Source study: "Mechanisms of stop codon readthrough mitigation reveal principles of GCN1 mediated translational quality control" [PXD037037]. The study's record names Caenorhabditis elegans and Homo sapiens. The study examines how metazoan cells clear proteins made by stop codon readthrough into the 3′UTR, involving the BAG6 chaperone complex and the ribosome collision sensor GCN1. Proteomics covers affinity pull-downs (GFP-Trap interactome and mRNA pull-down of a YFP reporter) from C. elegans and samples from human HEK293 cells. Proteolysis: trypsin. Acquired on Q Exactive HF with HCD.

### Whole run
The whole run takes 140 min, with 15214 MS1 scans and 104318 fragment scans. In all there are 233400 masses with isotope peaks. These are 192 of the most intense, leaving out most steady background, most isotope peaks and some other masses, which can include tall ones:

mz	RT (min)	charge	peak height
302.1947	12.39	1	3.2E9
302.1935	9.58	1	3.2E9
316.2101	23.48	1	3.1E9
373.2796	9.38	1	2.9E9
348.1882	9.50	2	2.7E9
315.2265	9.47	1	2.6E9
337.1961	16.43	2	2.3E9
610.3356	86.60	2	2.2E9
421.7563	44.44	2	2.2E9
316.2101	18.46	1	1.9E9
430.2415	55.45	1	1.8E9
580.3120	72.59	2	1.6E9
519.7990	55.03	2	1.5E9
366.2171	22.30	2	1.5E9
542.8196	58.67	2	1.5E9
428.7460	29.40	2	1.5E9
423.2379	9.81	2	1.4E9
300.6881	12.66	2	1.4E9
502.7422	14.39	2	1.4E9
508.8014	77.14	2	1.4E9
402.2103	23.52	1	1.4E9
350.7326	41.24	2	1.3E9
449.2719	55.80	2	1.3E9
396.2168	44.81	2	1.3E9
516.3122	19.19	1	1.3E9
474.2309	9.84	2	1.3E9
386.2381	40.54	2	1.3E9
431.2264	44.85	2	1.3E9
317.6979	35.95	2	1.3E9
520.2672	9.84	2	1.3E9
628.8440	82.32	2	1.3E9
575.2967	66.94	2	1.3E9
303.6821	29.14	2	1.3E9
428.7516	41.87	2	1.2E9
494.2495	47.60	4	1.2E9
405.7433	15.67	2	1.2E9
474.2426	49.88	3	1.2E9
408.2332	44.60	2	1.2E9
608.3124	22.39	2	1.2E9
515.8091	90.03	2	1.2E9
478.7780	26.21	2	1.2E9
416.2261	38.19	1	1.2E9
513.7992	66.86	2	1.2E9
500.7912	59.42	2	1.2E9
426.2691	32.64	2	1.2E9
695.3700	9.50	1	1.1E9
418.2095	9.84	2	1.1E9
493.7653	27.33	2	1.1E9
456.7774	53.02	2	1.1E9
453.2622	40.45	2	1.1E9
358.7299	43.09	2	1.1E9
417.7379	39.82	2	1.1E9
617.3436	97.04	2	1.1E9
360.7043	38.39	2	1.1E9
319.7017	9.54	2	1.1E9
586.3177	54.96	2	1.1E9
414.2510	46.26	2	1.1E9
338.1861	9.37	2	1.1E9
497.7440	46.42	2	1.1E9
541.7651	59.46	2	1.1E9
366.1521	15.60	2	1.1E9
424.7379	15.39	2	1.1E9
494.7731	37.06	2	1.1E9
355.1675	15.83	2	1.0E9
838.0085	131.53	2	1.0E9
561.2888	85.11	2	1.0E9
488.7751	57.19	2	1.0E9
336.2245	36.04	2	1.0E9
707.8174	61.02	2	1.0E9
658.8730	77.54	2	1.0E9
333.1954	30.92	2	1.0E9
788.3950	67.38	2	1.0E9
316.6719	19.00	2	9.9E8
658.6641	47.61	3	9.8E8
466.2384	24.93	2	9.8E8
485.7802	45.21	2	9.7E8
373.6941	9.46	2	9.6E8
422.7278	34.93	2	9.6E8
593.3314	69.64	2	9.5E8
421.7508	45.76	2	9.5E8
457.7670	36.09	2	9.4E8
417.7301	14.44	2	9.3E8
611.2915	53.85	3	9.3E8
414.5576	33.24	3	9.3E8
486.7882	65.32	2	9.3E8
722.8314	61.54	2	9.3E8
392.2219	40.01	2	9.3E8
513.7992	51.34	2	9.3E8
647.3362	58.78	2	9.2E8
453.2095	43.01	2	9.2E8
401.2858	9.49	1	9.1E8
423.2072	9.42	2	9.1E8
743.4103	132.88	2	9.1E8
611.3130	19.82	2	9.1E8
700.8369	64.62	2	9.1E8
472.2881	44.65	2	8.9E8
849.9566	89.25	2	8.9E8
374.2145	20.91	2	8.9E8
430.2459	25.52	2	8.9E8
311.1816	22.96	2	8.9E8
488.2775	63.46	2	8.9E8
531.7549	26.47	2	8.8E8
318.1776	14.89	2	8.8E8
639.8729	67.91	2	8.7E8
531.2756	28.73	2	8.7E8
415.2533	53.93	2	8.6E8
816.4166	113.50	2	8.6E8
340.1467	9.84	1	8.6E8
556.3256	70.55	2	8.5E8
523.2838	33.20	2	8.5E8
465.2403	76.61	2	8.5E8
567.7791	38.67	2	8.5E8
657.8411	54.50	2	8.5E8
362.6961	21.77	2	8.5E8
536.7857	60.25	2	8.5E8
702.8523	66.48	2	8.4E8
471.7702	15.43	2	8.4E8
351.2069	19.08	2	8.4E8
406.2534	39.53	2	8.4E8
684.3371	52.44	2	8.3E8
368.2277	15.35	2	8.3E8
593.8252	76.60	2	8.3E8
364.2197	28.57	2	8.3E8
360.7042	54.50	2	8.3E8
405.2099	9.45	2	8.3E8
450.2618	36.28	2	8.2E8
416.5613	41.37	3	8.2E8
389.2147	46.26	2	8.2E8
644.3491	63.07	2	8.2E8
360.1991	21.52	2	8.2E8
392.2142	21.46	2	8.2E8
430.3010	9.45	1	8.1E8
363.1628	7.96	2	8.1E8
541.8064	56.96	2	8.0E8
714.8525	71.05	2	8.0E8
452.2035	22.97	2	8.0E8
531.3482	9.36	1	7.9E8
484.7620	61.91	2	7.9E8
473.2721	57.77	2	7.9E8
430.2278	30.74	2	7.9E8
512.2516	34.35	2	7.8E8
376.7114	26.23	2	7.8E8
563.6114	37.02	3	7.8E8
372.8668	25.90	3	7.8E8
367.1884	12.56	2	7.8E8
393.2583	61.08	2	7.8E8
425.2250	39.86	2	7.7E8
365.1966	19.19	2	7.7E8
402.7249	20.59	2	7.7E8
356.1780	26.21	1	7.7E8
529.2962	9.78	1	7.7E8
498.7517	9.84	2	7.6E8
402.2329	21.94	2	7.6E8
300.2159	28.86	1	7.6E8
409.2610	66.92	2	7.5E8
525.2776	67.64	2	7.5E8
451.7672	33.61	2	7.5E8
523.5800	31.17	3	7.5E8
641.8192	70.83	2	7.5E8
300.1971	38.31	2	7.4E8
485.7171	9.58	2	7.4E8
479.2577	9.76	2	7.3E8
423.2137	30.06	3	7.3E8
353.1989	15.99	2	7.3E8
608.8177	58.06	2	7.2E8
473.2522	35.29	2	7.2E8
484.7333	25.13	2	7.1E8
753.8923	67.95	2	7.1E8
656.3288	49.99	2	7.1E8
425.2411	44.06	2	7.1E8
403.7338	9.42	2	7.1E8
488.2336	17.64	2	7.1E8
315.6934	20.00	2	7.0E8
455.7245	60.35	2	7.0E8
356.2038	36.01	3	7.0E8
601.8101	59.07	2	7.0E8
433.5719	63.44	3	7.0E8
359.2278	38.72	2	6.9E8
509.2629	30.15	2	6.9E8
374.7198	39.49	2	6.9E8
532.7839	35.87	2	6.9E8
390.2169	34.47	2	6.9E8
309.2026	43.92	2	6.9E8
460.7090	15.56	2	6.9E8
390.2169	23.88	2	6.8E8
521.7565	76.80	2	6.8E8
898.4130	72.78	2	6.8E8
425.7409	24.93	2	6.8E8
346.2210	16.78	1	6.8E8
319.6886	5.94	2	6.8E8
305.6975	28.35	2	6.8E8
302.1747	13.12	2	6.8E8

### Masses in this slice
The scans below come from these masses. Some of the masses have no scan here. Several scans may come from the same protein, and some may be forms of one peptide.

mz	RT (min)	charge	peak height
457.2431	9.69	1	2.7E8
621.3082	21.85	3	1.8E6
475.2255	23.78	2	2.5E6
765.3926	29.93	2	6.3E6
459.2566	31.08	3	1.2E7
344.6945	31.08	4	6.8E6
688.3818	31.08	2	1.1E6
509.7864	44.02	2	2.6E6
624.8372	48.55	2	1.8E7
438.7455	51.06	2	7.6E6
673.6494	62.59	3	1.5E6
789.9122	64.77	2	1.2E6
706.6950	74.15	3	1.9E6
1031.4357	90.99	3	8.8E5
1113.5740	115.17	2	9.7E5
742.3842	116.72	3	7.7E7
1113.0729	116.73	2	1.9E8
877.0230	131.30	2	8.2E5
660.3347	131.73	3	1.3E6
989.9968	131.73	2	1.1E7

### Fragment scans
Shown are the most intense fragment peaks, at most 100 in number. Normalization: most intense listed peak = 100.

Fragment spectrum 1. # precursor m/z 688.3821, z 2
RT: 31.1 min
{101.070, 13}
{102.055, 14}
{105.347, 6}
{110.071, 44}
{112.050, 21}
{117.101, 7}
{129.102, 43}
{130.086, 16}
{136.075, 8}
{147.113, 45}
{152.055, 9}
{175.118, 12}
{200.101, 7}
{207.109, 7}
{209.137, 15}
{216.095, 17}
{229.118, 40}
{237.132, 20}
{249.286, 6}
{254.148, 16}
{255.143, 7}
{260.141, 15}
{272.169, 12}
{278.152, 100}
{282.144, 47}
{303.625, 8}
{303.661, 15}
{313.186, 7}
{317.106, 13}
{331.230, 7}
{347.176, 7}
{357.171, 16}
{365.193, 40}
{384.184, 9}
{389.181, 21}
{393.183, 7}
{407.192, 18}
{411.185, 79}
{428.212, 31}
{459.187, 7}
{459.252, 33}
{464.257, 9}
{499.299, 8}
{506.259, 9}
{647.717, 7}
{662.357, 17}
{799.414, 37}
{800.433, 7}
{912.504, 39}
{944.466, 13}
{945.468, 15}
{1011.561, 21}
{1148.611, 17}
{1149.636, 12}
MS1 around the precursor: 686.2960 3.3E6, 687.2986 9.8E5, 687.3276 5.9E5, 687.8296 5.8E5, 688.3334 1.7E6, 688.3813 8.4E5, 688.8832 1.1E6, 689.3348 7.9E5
Ranked matches:
  VQHVIHYQVPR, probability 0.99
Marked peaks:
y1: 175.118
y2: 272.169
y4: 499.299
y5: 662.357
y6: 799.414
y7: 912.504
y8: 1011.561
y9: 1148.611
b3: 365.193
b4: 464.257
y2-NH3: 255.143
b3-H2O: 347.176
imm. Q: 101.070
imm. H: 110.071
imm. Y: 136.075

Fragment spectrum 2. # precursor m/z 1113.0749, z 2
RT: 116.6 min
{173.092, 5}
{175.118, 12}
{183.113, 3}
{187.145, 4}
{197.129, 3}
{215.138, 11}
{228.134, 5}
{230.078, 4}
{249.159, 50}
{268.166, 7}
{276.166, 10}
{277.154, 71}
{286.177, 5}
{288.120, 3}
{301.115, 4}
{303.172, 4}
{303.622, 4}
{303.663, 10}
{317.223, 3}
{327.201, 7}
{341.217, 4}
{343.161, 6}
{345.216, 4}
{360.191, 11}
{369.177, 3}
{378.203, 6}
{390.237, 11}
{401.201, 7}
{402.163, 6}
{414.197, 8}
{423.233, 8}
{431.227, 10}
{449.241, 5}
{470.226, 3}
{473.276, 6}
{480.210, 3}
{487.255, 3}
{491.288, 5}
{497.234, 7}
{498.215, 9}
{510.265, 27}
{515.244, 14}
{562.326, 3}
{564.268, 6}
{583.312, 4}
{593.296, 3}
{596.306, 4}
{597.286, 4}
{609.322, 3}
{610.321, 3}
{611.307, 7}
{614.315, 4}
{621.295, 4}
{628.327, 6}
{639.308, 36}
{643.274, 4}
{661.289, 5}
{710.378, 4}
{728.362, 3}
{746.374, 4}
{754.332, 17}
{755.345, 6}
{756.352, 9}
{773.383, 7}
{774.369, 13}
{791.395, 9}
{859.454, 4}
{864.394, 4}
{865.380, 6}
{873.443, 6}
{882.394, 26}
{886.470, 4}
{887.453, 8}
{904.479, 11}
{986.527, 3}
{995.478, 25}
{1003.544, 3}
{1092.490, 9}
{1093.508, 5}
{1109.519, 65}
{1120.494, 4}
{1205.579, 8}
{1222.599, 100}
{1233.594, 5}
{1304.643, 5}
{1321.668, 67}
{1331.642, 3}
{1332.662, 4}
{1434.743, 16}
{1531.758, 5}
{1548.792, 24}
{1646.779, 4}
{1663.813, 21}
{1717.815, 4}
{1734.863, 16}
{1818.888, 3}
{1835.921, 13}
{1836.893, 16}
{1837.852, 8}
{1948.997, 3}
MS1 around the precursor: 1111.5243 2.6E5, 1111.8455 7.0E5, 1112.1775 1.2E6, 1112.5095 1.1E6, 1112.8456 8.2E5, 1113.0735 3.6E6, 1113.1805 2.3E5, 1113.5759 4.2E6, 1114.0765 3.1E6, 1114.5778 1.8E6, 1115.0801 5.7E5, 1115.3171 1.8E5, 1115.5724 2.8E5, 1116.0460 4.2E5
Ranked matches:
  IYLTADNLVLNLQDESFTR, probability 0.99
Marked peaks:
y1: 175.118
y2: 276.166
y3: 423.233
y4: 510.265
y5: 639.308
y6: 754.332
y7: 882.394
y8: 995.478
y9: 1109.519
y10: 1222.599
y11: 1321.668
y12: 1434.743
y13: 1548.792
y14: 1663.813
y15: 1734.863
y16: 1835.921
y17: 1948.997
b2: 277.154
b3: 390.237
b4: 491.288
b5: 562.326
b7: 791.395
b8: 904.479
b9: 1003.544
y5-H2O: 621.295
y7-H2O: 864.394
y9-NH3: 1092.490
y10-NH3: 1205.579
y11-NH3: 1304.643
y13-NH3: 1531.758
y14-NH3: 1646.779
y15-NH3: 1717.815
y16-NH3: 1818.888
b4-H2O: 473.276
b7-H2O: 773.383
b7-NH3: 774.369
b8-H2O: 886.470
b8-NH3: 887.453
b9-NH3: 986.527
a2: 249.159
internal TA: 173.092
internal LT-CO: 187.145
internal LT-H2O: 197.129
internal LT: 215.138
internal NL: 228.134
internal DN: 230.078
internal LTA-H2O: 268.166
internal LTA: 286.177
internal TAD: 288.120
internal ADN: 301.115
internal NLV: 327.201
internal LNL: 341.217
internal DNL: 343.161
internal YLT-H2O: 360.191
internal YLT: 378.203
internal LTAD: 401.201
internal TADN: 402.163
internal ADNL: 414.197
internal YLTA: 449.241

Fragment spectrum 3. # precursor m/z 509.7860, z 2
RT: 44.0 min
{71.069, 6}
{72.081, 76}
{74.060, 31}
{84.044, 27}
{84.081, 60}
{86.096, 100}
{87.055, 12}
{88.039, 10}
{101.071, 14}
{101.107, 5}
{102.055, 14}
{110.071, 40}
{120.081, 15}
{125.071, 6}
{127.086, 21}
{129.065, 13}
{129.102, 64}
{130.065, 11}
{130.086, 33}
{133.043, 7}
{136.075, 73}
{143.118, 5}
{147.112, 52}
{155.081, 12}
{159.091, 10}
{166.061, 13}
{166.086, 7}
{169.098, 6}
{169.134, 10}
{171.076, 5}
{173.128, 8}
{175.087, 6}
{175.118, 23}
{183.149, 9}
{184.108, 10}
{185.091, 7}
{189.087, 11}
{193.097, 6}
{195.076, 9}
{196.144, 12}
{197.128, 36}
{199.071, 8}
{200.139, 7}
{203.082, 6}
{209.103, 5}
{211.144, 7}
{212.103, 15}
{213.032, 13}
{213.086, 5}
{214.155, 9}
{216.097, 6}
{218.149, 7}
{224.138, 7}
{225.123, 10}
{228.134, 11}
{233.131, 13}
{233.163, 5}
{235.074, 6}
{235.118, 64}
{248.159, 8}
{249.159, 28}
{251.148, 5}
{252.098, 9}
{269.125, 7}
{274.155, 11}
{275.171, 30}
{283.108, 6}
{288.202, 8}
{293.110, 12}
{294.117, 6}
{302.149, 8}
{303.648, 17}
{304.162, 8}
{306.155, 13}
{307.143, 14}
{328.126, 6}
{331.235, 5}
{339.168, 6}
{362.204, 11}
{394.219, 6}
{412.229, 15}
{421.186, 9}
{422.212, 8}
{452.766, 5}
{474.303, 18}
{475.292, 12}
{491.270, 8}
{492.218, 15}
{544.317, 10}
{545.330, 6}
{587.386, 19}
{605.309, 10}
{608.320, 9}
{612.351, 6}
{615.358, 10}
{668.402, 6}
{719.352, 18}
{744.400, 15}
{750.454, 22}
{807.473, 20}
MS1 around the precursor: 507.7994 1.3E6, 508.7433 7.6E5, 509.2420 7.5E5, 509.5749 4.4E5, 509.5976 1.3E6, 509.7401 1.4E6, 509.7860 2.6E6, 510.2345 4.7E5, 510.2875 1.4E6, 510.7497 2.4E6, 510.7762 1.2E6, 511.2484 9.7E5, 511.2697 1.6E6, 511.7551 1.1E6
Ranked matches:
  NPGYIK(+58.01)LR, probability 0.75
Marked peaks:
y1: 175.118
y2: 288.202
y3: 474.303
y4: 587.386
y5: 750.454
y6: 807.473
y7²⁺: 452.766
b2: 212.103
b3: 269.125
b2-NH3: 195.076
b3-NH3: 252.098
a1: 87.055
a2: 184.108
imm. L/I: 86.096
imm. Y: 136.075

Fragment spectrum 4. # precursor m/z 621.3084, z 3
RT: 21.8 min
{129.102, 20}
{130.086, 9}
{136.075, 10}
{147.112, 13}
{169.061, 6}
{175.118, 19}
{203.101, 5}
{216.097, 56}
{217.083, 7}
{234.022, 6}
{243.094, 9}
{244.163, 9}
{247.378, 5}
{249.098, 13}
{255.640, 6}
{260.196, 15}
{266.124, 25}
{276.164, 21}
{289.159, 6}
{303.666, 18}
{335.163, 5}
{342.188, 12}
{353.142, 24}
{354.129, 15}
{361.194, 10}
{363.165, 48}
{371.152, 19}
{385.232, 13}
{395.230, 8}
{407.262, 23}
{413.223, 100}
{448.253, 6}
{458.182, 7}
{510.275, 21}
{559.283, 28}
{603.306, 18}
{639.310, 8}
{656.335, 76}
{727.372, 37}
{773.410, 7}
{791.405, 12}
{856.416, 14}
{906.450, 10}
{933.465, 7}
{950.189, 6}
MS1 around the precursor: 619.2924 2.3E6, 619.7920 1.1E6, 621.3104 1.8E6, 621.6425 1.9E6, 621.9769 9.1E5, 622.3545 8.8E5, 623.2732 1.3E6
Ranked matches:
  RNAAPPPSNTEAPPGETR, probability 0.99
Marked peaks:
y1: 175.118
y2: 276.164
y5: 559.283
y6: 656.335
y7: 727.372
y8: 856.416
b3: 342.188
b4: 413.223
b5: 510.275
b5²⁺: 255.640
b8: 791.405
y6-NH3: 639.310
b8-H2O: 773.410
a4: 385.232
internal NT: 216.097

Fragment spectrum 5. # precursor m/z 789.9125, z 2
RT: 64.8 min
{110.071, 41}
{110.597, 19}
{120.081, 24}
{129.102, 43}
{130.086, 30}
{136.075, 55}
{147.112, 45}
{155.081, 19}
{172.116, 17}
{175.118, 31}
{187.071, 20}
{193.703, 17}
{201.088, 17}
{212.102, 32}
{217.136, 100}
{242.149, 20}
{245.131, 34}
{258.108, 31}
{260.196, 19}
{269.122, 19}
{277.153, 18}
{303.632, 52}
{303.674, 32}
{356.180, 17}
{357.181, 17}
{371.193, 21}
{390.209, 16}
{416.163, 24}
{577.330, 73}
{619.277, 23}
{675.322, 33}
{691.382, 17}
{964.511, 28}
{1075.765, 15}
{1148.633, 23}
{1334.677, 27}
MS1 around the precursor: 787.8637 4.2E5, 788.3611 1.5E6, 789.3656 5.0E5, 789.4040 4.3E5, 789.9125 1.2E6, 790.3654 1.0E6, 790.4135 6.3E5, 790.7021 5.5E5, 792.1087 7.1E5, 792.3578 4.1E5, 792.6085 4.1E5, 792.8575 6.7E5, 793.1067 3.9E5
Ranked matches:
  MLGEALSK(+58.01)NPGYIK, probability 0.75
Marked peaks:
y1: 147.112
y2: 260.196
y5: 577.330
y6: 691.382
y8: 964.511
y10: 1148.633
y12: 1334.677
b2: 245.131
y1-H2O: 129.102
y1-NH3: 130.086
a2: 217.136
internal PG: 155.081
internal GE: 187.071
internal EA: 201.088
internal NP: 212.102
internal GEA: 258.108
internal NPG: 269.122
internal YI: 277.153
internal LGEA: 371.193
imm. Y: 136.075

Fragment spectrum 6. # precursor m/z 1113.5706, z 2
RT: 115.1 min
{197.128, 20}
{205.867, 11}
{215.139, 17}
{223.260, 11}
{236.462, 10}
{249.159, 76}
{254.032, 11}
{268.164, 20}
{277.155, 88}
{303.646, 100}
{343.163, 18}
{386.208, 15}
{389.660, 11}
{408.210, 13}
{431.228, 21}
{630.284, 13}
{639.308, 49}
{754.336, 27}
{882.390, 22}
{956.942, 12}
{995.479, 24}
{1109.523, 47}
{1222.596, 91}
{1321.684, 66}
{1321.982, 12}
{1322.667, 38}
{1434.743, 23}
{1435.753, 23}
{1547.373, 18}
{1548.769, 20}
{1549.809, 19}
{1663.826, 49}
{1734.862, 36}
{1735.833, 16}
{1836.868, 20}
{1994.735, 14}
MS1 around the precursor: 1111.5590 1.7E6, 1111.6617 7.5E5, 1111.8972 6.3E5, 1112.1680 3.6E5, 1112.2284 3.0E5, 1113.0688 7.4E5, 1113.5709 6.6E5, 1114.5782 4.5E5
Ranked matches:
  IYLTADNLVLNLQDESFTR as its M+1 isotope, probability 0.85
Marked peaks:
y5: 639.308
y6: 754.336
y7: 882.390
y8: 995.479
y9: 1109.523
y10: 1222.596
y11: 1321.684
y12: 1434.743
y14: 1663.826
y15: 1734.862
b2: 277.155
a2: 249.159
internal LT-H2O: 197.128
internal LT: 215.139
internal DNL: 343.163
y12 isotope: 1435.753

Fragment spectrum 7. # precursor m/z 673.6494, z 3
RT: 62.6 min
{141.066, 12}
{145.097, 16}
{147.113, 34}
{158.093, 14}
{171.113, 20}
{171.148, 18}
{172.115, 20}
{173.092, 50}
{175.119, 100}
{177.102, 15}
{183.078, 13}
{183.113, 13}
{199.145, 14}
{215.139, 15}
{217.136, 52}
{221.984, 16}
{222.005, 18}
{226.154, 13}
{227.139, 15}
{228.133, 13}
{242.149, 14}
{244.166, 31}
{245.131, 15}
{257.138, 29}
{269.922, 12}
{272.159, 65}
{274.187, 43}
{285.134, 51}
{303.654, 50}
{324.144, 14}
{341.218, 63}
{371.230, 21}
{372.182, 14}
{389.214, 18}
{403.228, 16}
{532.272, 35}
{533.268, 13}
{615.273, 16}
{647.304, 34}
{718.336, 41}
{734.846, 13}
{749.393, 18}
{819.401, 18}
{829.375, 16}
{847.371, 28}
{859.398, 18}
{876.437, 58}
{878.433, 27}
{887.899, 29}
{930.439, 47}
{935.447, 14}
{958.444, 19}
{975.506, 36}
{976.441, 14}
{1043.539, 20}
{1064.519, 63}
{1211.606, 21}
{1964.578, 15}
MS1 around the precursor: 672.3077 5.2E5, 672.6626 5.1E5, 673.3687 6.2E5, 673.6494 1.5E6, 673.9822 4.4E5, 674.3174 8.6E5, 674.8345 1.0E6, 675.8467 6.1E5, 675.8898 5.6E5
Ranked matches:
  MLAEREEALEEADELDR, probability 0.99
Marked peaks:
y1: 175.119
y3: 403.228
y4: 532.272
y5: 647.304
y6: 718.336
y7: 847.371
y15²⁺: 887.899
b2: 245.131
b7: 859.398
b8: 930.439
y1-NH3: 158.093
y7-H2O: 829.375
y16-H2O²⁺: 935.447
a2: 217.136

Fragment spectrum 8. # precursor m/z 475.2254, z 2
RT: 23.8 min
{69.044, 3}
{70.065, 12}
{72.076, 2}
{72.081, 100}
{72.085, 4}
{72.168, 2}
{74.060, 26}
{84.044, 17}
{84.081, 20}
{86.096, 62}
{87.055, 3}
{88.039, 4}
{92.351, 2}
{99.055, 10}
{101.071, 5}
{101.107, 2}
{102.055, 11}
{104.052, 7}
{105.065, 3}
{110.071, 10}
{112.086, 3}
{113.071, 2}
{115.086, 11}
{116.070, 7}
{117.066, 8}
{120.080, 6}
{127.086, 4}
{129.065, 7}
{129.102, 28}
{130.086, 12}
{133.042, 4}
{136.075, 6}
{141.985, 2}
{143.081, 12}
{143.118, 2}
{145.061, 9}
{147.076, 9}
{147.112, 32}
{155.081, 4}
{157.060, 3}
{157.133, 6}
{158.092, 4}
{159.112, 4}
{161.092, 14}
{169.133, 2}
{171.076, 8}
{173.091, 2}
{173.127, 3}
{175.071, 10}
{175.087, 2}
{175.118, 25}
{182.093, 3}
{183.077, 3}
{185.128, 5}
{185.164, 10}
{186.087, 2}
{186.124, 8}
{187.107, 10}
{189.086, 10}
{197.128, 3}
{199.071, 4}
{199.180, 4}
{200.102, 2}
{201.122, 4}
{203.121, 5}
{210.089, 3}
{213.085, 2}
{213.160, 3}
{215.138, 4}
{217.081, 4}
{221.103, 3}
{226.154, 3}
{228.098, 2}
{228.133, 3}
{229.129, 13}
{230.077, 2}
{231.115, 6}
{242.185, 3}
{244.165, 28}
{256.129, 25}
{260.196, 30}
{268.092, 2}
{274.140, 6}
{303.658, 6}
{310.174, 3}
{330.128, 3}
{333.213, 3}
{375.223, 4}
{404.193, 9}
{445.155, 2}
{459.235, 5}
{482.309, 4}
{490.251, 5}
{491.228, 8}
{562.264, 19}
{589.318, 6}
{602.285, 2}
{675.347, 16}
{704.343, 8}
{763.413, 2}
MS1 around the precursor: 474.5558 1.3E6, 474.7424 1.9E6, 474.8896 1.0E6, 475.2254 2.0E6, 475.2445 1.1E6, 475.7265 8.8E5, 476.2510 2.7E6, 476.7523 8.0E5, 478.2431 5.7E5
Ranked matches:
  GSTDVDDLK, probability 0.99
Marked peaks:
y1: 147.112
y2: 260.196
y3: 375.223
y4: 490.251
y5: 589.318
y6: 704.343
b2: 145.061
y1-H2O: 129.102
y1-NH3: 130.086
y2-H2O: 242.185
b3-H2O: 228.098
a2: 117.066
internal DVD: 330.128
internal DVDD: 445.155
imm. V: 72.081
imm. T: 74.060
imm. K-NH3: 84.081
imm. L/I: 86.096
imm. D: 88.039
imm. K: 101.107

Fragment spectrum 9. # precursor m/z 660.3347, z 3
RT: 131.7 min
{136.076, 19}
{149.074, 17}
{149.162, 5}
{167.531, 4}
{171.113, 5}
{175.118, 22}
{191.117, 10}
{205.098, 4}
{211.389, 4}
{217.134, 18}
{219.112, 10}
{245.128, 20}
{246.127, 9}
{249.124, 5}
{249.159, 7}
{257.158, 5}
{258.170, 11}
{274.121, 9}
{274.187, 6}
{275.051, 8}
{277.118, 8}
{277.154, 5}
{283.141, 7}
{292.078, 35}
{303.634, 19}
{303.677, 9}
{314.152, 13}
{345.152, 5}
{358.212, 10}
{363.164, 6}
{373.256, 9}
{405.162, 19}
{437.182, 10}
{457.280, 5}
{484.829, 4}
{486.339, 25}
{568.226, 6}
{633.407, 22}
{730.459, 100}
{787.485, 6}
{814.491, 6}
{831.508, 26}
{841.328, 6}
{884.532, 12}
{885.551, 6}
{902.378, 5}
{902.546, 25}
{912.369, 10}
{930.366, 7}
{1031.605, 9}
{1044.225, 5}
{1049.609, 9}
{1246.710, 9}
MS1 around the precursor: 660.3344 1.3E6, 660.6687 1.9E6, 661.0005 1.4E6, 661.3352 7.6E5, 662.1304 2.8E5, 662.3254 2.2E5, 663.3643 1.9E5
Ranked matches:
  MC(+57.02)LYFGSAFATPFLVVR, probability 0.99
Marked peaks:
y1: 175.118
y2: 274.187
y3: 373.256
y4: 486.339
y5: 633.407
y6: 730.459
y7: 831.508
y8: 902.546
y9: 1049.609
b2: 292.078
b3: 405.162
b4: 568.226
y2-NH3: 257.158
y8-H2O: 884.532
y9-H2O: 1031.605
b7-H2O: 841.328
b8-H2O: 912.369
internal AF-CO: 191.117
internal FG: 205.098
internal PF-CO: 217.134
internal AF: 219.112
internal PF: 245.128
internal C(+57.02)L-CO: 246.127
internal LY-CO: 249.159
internal C(+57.02)L: 274.121
internal LY: 277.154
internal PFL: 358.212
internal FGSA: 363.164
internal C(+57.02)LY: 437.182
internal PFLV: 457.280
imm. Y: 136.076

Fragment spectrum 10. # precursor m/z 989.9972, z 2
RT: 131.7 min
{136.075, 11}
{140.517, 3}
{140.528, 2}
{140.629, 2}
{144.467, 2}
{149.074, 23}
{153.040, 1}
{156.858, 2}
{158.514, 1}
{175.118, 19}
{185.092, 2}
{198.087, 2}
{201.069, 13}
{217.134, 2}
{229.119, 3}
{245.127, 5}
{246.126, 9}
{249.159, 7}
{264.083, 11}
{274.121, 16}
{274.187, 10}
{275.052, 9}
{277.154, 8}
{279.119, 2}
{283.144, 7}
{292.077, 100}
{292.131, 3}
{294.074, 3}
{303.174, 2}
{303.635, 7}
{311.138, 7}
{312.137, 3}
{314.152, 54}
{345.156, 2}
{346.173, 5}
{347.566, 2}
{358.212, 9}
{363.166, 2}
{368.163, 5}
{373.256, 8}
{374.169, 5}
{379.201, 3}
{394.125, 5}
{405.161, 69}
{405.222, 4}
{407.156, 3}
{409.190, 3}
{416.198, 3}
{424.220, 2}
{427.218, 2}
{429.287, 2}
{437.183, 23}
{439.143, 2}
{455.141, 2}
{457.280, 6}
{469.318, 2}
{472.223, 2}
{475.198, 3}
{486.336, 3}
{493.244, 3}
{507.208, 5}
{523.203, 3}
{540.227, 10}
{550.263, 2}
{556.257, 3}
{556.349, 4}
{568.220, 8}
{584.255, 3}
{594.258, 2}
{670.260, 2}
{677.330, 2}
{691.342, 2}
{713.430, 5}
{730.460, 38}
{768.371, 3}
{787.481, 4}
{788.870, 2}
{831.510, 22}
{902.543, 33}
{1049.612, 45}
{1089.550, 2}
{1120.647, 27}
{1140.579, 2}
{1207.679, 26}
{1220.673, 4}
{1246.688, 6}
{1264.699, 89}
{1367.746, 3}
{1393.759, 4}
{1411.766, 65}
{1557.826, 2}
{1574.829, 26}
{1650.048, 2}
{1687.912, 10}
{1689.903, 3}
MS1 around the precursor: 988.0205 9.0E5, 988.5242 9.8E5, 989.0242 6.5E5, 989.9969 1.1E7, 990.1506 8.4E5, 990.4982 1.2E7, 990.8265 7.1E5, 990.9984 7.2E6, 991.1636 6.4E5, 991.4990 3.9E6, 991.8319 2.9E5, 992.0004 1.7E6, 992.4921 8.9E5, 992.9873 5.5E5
Same neutral mass as scan 9, in a different charge state and at about the same time. Recurring here: scan 9's y1, y2, y3, y4, y6, y7, y8 and y9.
Ranked matches:
  MC(+57.02)LYFGSAFATPFLVVR, probability 0.99
Marked peaks:
y1: 175.118
y2: 274.187
y3: 373.256
y4: 486.336
y6: 730.460
y7: 831.510
y8: 902.543
y9: 1049.612
y10: 1120.647
y11: 1207.679
y12: 1264.699
y13: 1411.766
y14: 1574.829
y15: 1687.912
b2: 292.077
b3: 405.161
b4: 568.220
y6-NH3: 713.430
y12-H2O: 1246.688
y13-H2O: 1393.759
a2: 264.083
a4: 540.227
internal PF-CO: 217.134
internal PF: 245.127
internal C(+57.02)L-CO: 246.126
internal LY-CO: 249.159
internal C(+57.02)L: 274.121
internal LY: 277.154
internal YF-CO: 283.144
internal YF: 311.138
internal TPF: 346.173
internal PFL: 358.212
internal FGSA: 363.166
internal LYF: 424.220
internal C(+57.02)LY: 437.183
internal PFLV: 457.280
internal PFLVV: 556.349
internal C(+57.02)LYF: 584.255
imm. Y: 136.075

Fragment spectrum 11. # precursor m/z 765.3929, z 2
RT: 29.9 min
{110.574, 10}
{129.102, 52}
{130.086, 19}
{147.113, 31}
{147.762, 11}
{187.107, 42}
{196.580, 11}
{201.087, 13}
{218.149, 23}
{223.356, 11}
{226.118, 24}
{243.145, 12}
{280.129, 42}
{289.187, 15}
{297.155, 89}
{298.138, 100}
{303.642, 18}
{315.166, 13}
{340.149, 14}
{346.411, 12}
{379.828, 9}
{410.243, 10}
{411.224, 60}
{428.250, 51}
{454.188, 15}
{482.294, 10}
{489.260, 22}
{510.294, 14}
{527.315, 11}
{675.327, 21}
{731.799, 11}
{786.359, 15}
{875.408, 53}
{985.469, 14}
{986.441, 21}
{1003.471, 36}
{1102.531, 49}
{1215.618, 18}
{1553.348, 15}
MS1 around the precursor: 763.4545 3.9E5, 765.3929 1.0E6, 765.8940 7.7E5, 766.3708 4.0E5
Ranked matches:
  QK(+58.01)IVQAEGEAEAAK, probability 0.75
Marked peaks:
y1: 147.113
y2: 218.149
y3: 289.187
y5: 489.260
y7: 675.327
y9: 875.408
y10: 1003.471
y11: 1102.531
y12: 1215.618
b2: 315.166
b3: 428.250
b4: 527.315
y1-H2O: 129.102
y1-NH3: 130.086
y8-H2O: 786.359
y10-H2O: 985.469
y10-NH3: 986.441
b2-H2O: 297.155
b2-NH3: 298.138
b3-H2O: 410.243
b3-NH3: 411.224
b4-NH3: 510.294
internal AE: 201.087

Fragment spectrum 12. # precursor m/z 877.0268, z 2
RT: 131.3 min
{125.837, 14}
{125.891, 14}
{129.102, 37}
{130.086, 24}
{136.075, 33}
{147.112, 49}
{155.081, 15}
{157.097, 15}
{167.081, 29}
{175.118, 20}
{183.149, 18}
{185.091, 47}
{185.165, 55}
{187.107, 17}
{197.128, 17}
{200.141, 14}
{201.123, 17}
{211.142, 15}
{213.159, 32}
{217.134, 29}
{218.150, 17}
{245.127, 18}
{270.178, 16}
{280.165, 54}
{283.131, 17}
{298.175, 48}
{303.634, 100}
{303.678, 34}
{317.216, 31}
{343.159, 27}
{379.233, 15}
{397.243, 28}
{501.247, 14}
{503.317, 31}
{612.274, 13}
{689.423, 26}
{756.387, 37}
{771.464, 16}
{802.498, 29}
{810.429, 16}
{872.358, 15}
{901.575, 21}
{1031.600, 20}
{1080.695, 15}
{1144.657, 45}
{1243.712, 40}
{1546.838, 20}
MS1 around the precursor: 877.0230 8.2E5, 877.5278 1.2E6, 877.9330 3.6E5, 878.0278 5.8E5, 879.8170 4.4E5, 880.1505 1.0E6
Ranked matches:
  VLPSIVNEVLK(+58.01)SVVAK, probability 0.75
Marked peaks:
y1: 147.112
y2: 218.150
y3: 317.216
y5: 503.317
y6: 689.423
y7: 802.498
y8: 901.575
y10: 1144.657
y11: 1243.712
b2: 213.159
b4: 397.243
y1-H2O: 129.102
y1-NH3: 130.086
y2-NH3: 201.123
b4-H2O: 379.233
a2: 185.165
internal VVA: 270.178
internal LPS-H2O: 280.165
internal LPS: 298.175
internal VNE: 343.159

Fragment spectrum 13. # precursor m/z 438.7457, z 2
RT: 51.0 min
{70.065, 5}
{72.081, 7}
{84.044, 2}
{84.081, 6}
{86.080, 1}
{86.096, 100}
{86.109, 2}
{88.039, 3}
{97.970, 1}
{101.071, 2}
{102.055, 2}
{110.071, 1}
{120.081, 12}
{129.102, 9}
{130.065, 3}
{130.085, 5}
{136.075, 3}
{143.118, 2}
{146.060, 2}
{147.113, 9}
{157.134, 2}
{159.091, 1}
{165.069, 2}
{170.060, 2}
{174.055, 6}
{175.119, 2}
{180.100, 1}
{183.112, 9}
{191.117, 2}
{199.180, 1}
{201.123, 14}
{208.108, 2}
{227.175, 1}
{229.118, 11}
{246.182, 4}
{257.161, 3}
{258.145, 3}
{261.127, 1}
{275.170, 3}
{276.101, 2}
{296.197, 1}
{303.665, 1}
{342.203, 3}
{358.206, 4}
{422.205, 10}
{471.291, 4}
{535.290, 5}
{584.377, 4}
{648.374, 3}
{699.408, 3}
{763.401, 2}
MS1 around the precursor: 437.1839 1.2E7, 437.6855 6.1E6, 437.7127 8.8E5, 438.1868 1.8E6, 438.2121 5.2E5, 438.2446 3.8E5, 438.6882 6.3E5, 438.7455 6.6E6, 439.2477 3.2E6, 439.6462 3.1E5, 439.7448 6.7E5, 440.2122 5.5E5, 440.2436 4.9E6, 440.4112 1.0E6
Ranked matches:
  LDLLM(+15.99)QK, probability 0.99
Marked peaks:
y1: 147.113
y2: 275.170
y3: 422.205
y4: 535.290
y5: 648.374
y6: 763.401
b2: 229.118
b3: 342.203
y1-H2O: 129.102
y1-NH3: 130.085
y2-H2O: 257.161
y2-NH3: 258.145
y3-CH4SO: 358.206
y4-CH4SO: 471.291
y5-CH4SO: 584.377
a2: 201.123
internal LL-CO: 199.180
internal LL: 227.175
internal LM(+15.99): 261.127
internal M(+15.99)Q: 276.101
imm. Q-NH3: 84.044
imm. K-NH3: 84.081
imm. L/I: 86.096
imm. D: 88.039
imm. Q: 101.071

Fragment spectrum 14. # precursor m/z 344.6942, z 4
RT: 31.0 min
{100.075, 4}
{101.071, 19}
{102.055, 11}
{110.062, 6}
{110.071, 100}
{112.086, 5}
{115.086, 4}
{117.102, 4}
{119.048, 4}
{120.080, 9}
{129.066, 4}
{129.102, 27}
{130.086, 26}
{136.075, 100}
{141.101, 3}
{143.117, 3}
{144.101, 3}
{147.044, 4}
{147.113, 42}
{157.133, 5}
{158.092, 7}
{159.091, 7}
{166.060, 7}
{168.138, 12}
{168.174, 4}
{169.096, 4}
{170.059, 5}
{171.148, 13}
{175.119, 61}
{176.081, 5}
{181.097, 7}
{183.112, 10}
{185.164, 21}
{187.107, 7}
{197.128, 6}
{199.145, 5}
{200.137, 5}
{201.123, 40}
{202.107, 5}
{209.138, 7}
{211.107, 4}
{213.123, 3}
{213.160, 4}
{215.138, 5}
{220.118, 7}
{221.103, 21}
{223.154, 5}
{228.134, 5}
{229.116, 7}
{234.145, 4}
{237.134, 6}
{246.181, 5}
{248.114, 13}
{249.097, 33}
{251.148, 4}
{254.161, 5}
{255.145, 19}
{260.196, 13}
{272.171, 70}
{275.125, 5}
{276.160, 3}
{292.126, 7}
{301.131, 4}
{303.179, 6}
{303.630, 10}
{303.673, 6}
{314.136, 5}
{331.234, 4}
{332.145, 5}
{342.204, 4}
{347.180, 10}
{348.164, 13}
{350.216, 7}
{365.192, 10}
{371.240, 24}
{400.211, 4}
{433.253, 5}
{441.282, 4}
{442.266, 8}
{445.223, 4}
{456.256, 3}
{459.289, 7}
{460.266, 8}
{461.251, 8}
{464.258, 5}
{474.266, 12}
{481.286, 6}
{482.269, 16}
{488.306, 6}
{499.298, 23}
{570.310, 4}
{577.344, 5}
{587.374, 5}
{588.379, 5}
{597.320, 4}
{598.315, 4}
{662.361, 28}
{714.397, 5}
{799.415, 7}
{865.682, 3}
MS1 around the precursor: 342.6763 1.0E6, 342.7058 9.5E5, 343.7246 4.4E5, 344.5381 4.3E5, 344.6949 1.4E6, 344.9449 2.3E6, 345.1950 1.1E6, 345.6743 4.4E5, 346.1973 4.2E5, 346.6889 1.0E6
The same neutral mass as scan 1, in a different charge state and at about the same time. Shared peaks include scan 1's b3, b4, y1, y2, y4, y5 and y6.
Ranked matches:
  VQHVIHYQVPR, probability 0.99
Marked peaks:
y1: 175.119
y2: 272.171
y3: 371.240
y4: 499.298
y5: 662.361
y6: 799.415
y6²⁺: 400.211
b2: 228.134
b3: 365.192
b4: 464.258
b5: 577.344
b6: 714.397
y1-NH3: 158.092
y2-H2O: 254.161
y2-NH3: 255.145
y4-H2O: 481.286
y4-NH3: 482.269
b2-NH3: 211.107
b3-H2O: 347.180
b3-NH3: 348.164
a2: 200.137
internal VI-CO: 185.164
internal VP: 197.128
internal HV-CO: 209.138
internal VI: 213.160
internal IH-CO: 223.154
internal HV: 237.134
internal IH: 251.148
internal YQ: 292.126
internal HY: 301.131
internal HVI: 350.216
imm. Q: 101.071
imm. H: 110.071
imm. R-NH3: 112.086
imm. Y: 136.075

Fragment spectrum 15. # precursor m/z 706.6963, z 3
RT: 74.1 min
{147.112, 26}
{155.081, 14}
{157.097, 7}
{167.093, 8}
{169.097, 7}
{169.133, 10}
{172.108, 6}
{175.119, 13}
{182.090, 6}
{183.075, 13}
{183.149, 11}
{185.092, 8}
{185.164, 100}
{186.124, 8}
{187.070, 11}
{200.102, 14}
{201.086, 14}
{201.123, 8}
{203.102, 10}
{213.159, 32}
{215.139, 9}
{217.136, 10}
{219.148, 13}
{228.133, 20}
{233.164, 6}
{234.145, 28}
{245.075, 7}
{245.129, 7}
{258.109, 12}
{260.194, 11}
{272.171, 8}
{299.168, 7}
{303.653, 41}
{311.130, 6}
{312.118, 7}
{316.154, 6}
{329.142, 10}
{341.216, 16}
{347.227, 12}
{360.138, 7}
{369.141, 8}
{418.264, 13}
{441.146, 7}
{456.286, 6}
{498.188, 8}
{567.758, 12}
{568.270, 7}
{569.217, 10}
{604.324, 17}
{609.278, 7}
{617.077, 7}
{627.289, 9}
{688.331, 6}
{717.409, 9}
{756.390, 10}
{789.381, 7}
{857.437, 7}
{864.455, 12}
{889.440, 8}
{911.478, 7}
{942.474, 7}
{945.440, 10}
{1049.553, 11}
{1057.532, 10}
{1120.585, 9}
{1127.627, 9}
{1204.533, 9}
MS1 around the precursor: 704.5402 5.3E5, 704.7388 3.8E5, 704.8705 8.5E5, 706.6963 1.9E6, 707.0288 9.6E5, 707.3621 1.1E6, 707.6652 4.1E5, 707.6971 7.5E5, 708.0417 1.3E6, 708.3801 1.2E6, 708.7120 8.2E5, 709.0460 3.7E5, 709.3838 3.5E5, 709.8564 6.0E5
Ranked matches:
  IVQAEGEAEAAK(+57.02)M(+15.99)LGEALSK, probability 0.75
Marked peaks:
y1: 147.112
y2: 234.145
y3: 347.227
y4: 418.264
y6: 604.324
y7: 717.409
y8: 864.455
y9: 1049.553
y10: 1120.585
y15²⁺: 789.381
y17²⁺: 889.440
b2: 213.159
b3: 341.216
y4-NH3²⁺: 201.123
y17-CH4SO²⁺: 857.437
a2: 185.164
internal AEG: 258.109
internal VQA: 299.168
internal QAE: 329.142

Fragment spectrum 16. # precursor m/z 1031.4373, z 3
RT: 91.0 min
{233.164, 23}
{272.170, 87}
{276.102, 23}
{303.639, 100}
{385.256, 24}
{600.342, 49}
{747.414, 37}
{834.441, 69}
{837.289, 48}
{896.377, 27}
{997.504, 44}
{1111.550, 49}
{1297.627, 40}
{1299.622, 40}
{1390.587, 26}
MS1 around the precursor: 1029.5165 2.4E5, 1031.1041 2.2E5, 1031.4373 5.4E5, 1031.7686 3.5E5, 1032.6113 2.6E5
Ranked matches:
  AM(+15.99)EDTSGEPAAEDEGDTAWNYSFSQLPR as its M+2 isotope, probability 0.90
Marked peaks:
y2: 272.170
y3: 385.256
y5: 600.342
y6: 747.414
y7: 834.441
y8: 997.504
y9: 1111.550
y10: 1297.627
b8: 837.289

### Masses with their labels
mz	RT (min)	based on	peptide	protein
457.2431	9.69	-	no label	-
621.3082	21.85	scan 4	RNAAPPPSNTEAPPGETR	DDX24
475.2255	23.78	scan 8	GSTDVDDLK	KIF1B
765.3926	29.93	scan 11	QK(+58.01)IVQAEGEAEAAK (uncertain)	PHB2, if the peptide is right
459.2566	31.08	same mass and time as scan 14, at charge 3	VQHVIHYQVPR	DDX24
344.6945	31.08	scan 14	VQHVIHYQVPR	DDX24
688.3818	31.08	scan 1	VQHVIHYQVPR	DDX24
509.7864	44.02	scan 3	NPGYIK(+58.01)LR (uncertain)	PHB2, if the peptide is right
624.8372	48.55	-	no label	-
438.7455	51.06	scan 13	LDLLM(+15.99)QK	DDX24
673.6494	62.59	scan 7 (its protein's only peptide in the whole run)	MLAEREEALEEADELDR	NOL12 (rests on one peptide)
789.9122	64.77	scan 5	MLGEALSK(+58.01)NPGYIK (uncertain)	PHB2, if the peptide is right
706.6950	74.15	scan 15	IVQAEGEAEAAK(+57.02)M(+15.99)LGEALSK (uncertain)	PHB2, if the peptide is right
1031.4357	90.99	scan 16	AM(+15.99)EDTSGEPAAEDEGDTAWNYSFSQLPR as its M+2 isotope	WRAP53
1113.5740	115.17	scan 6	IYLTADNLVLNLQDESFTR as its M+1 isotope	PHB2
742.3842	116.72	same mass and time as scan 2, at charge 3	IYLTADNLVLNLQDESFTR	PHB2
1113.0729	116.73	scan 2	IYLTADNLVLNLQDESFTR	PHB2
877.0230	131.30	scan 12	VLPSIVNEVLK(+58.01)SVVAK (uncertain)	PHB2, if the peptide is right
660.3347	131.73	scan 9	MC(+57.02)LYFGSAFATPFLVVR	COX7C
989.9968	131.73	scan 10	MC(+57.02)LYFGSAFATPFLVVR	COX7C

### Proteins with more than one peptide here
- Scans 1, 4, 13 and 14: 3 peptides of ATP-dependent RNA helicase DDX24 (DDX24, Q9GZR7, Homo sapiens). These scans cover residues 261-278, 535-541 and 656-666 of its 859 residues.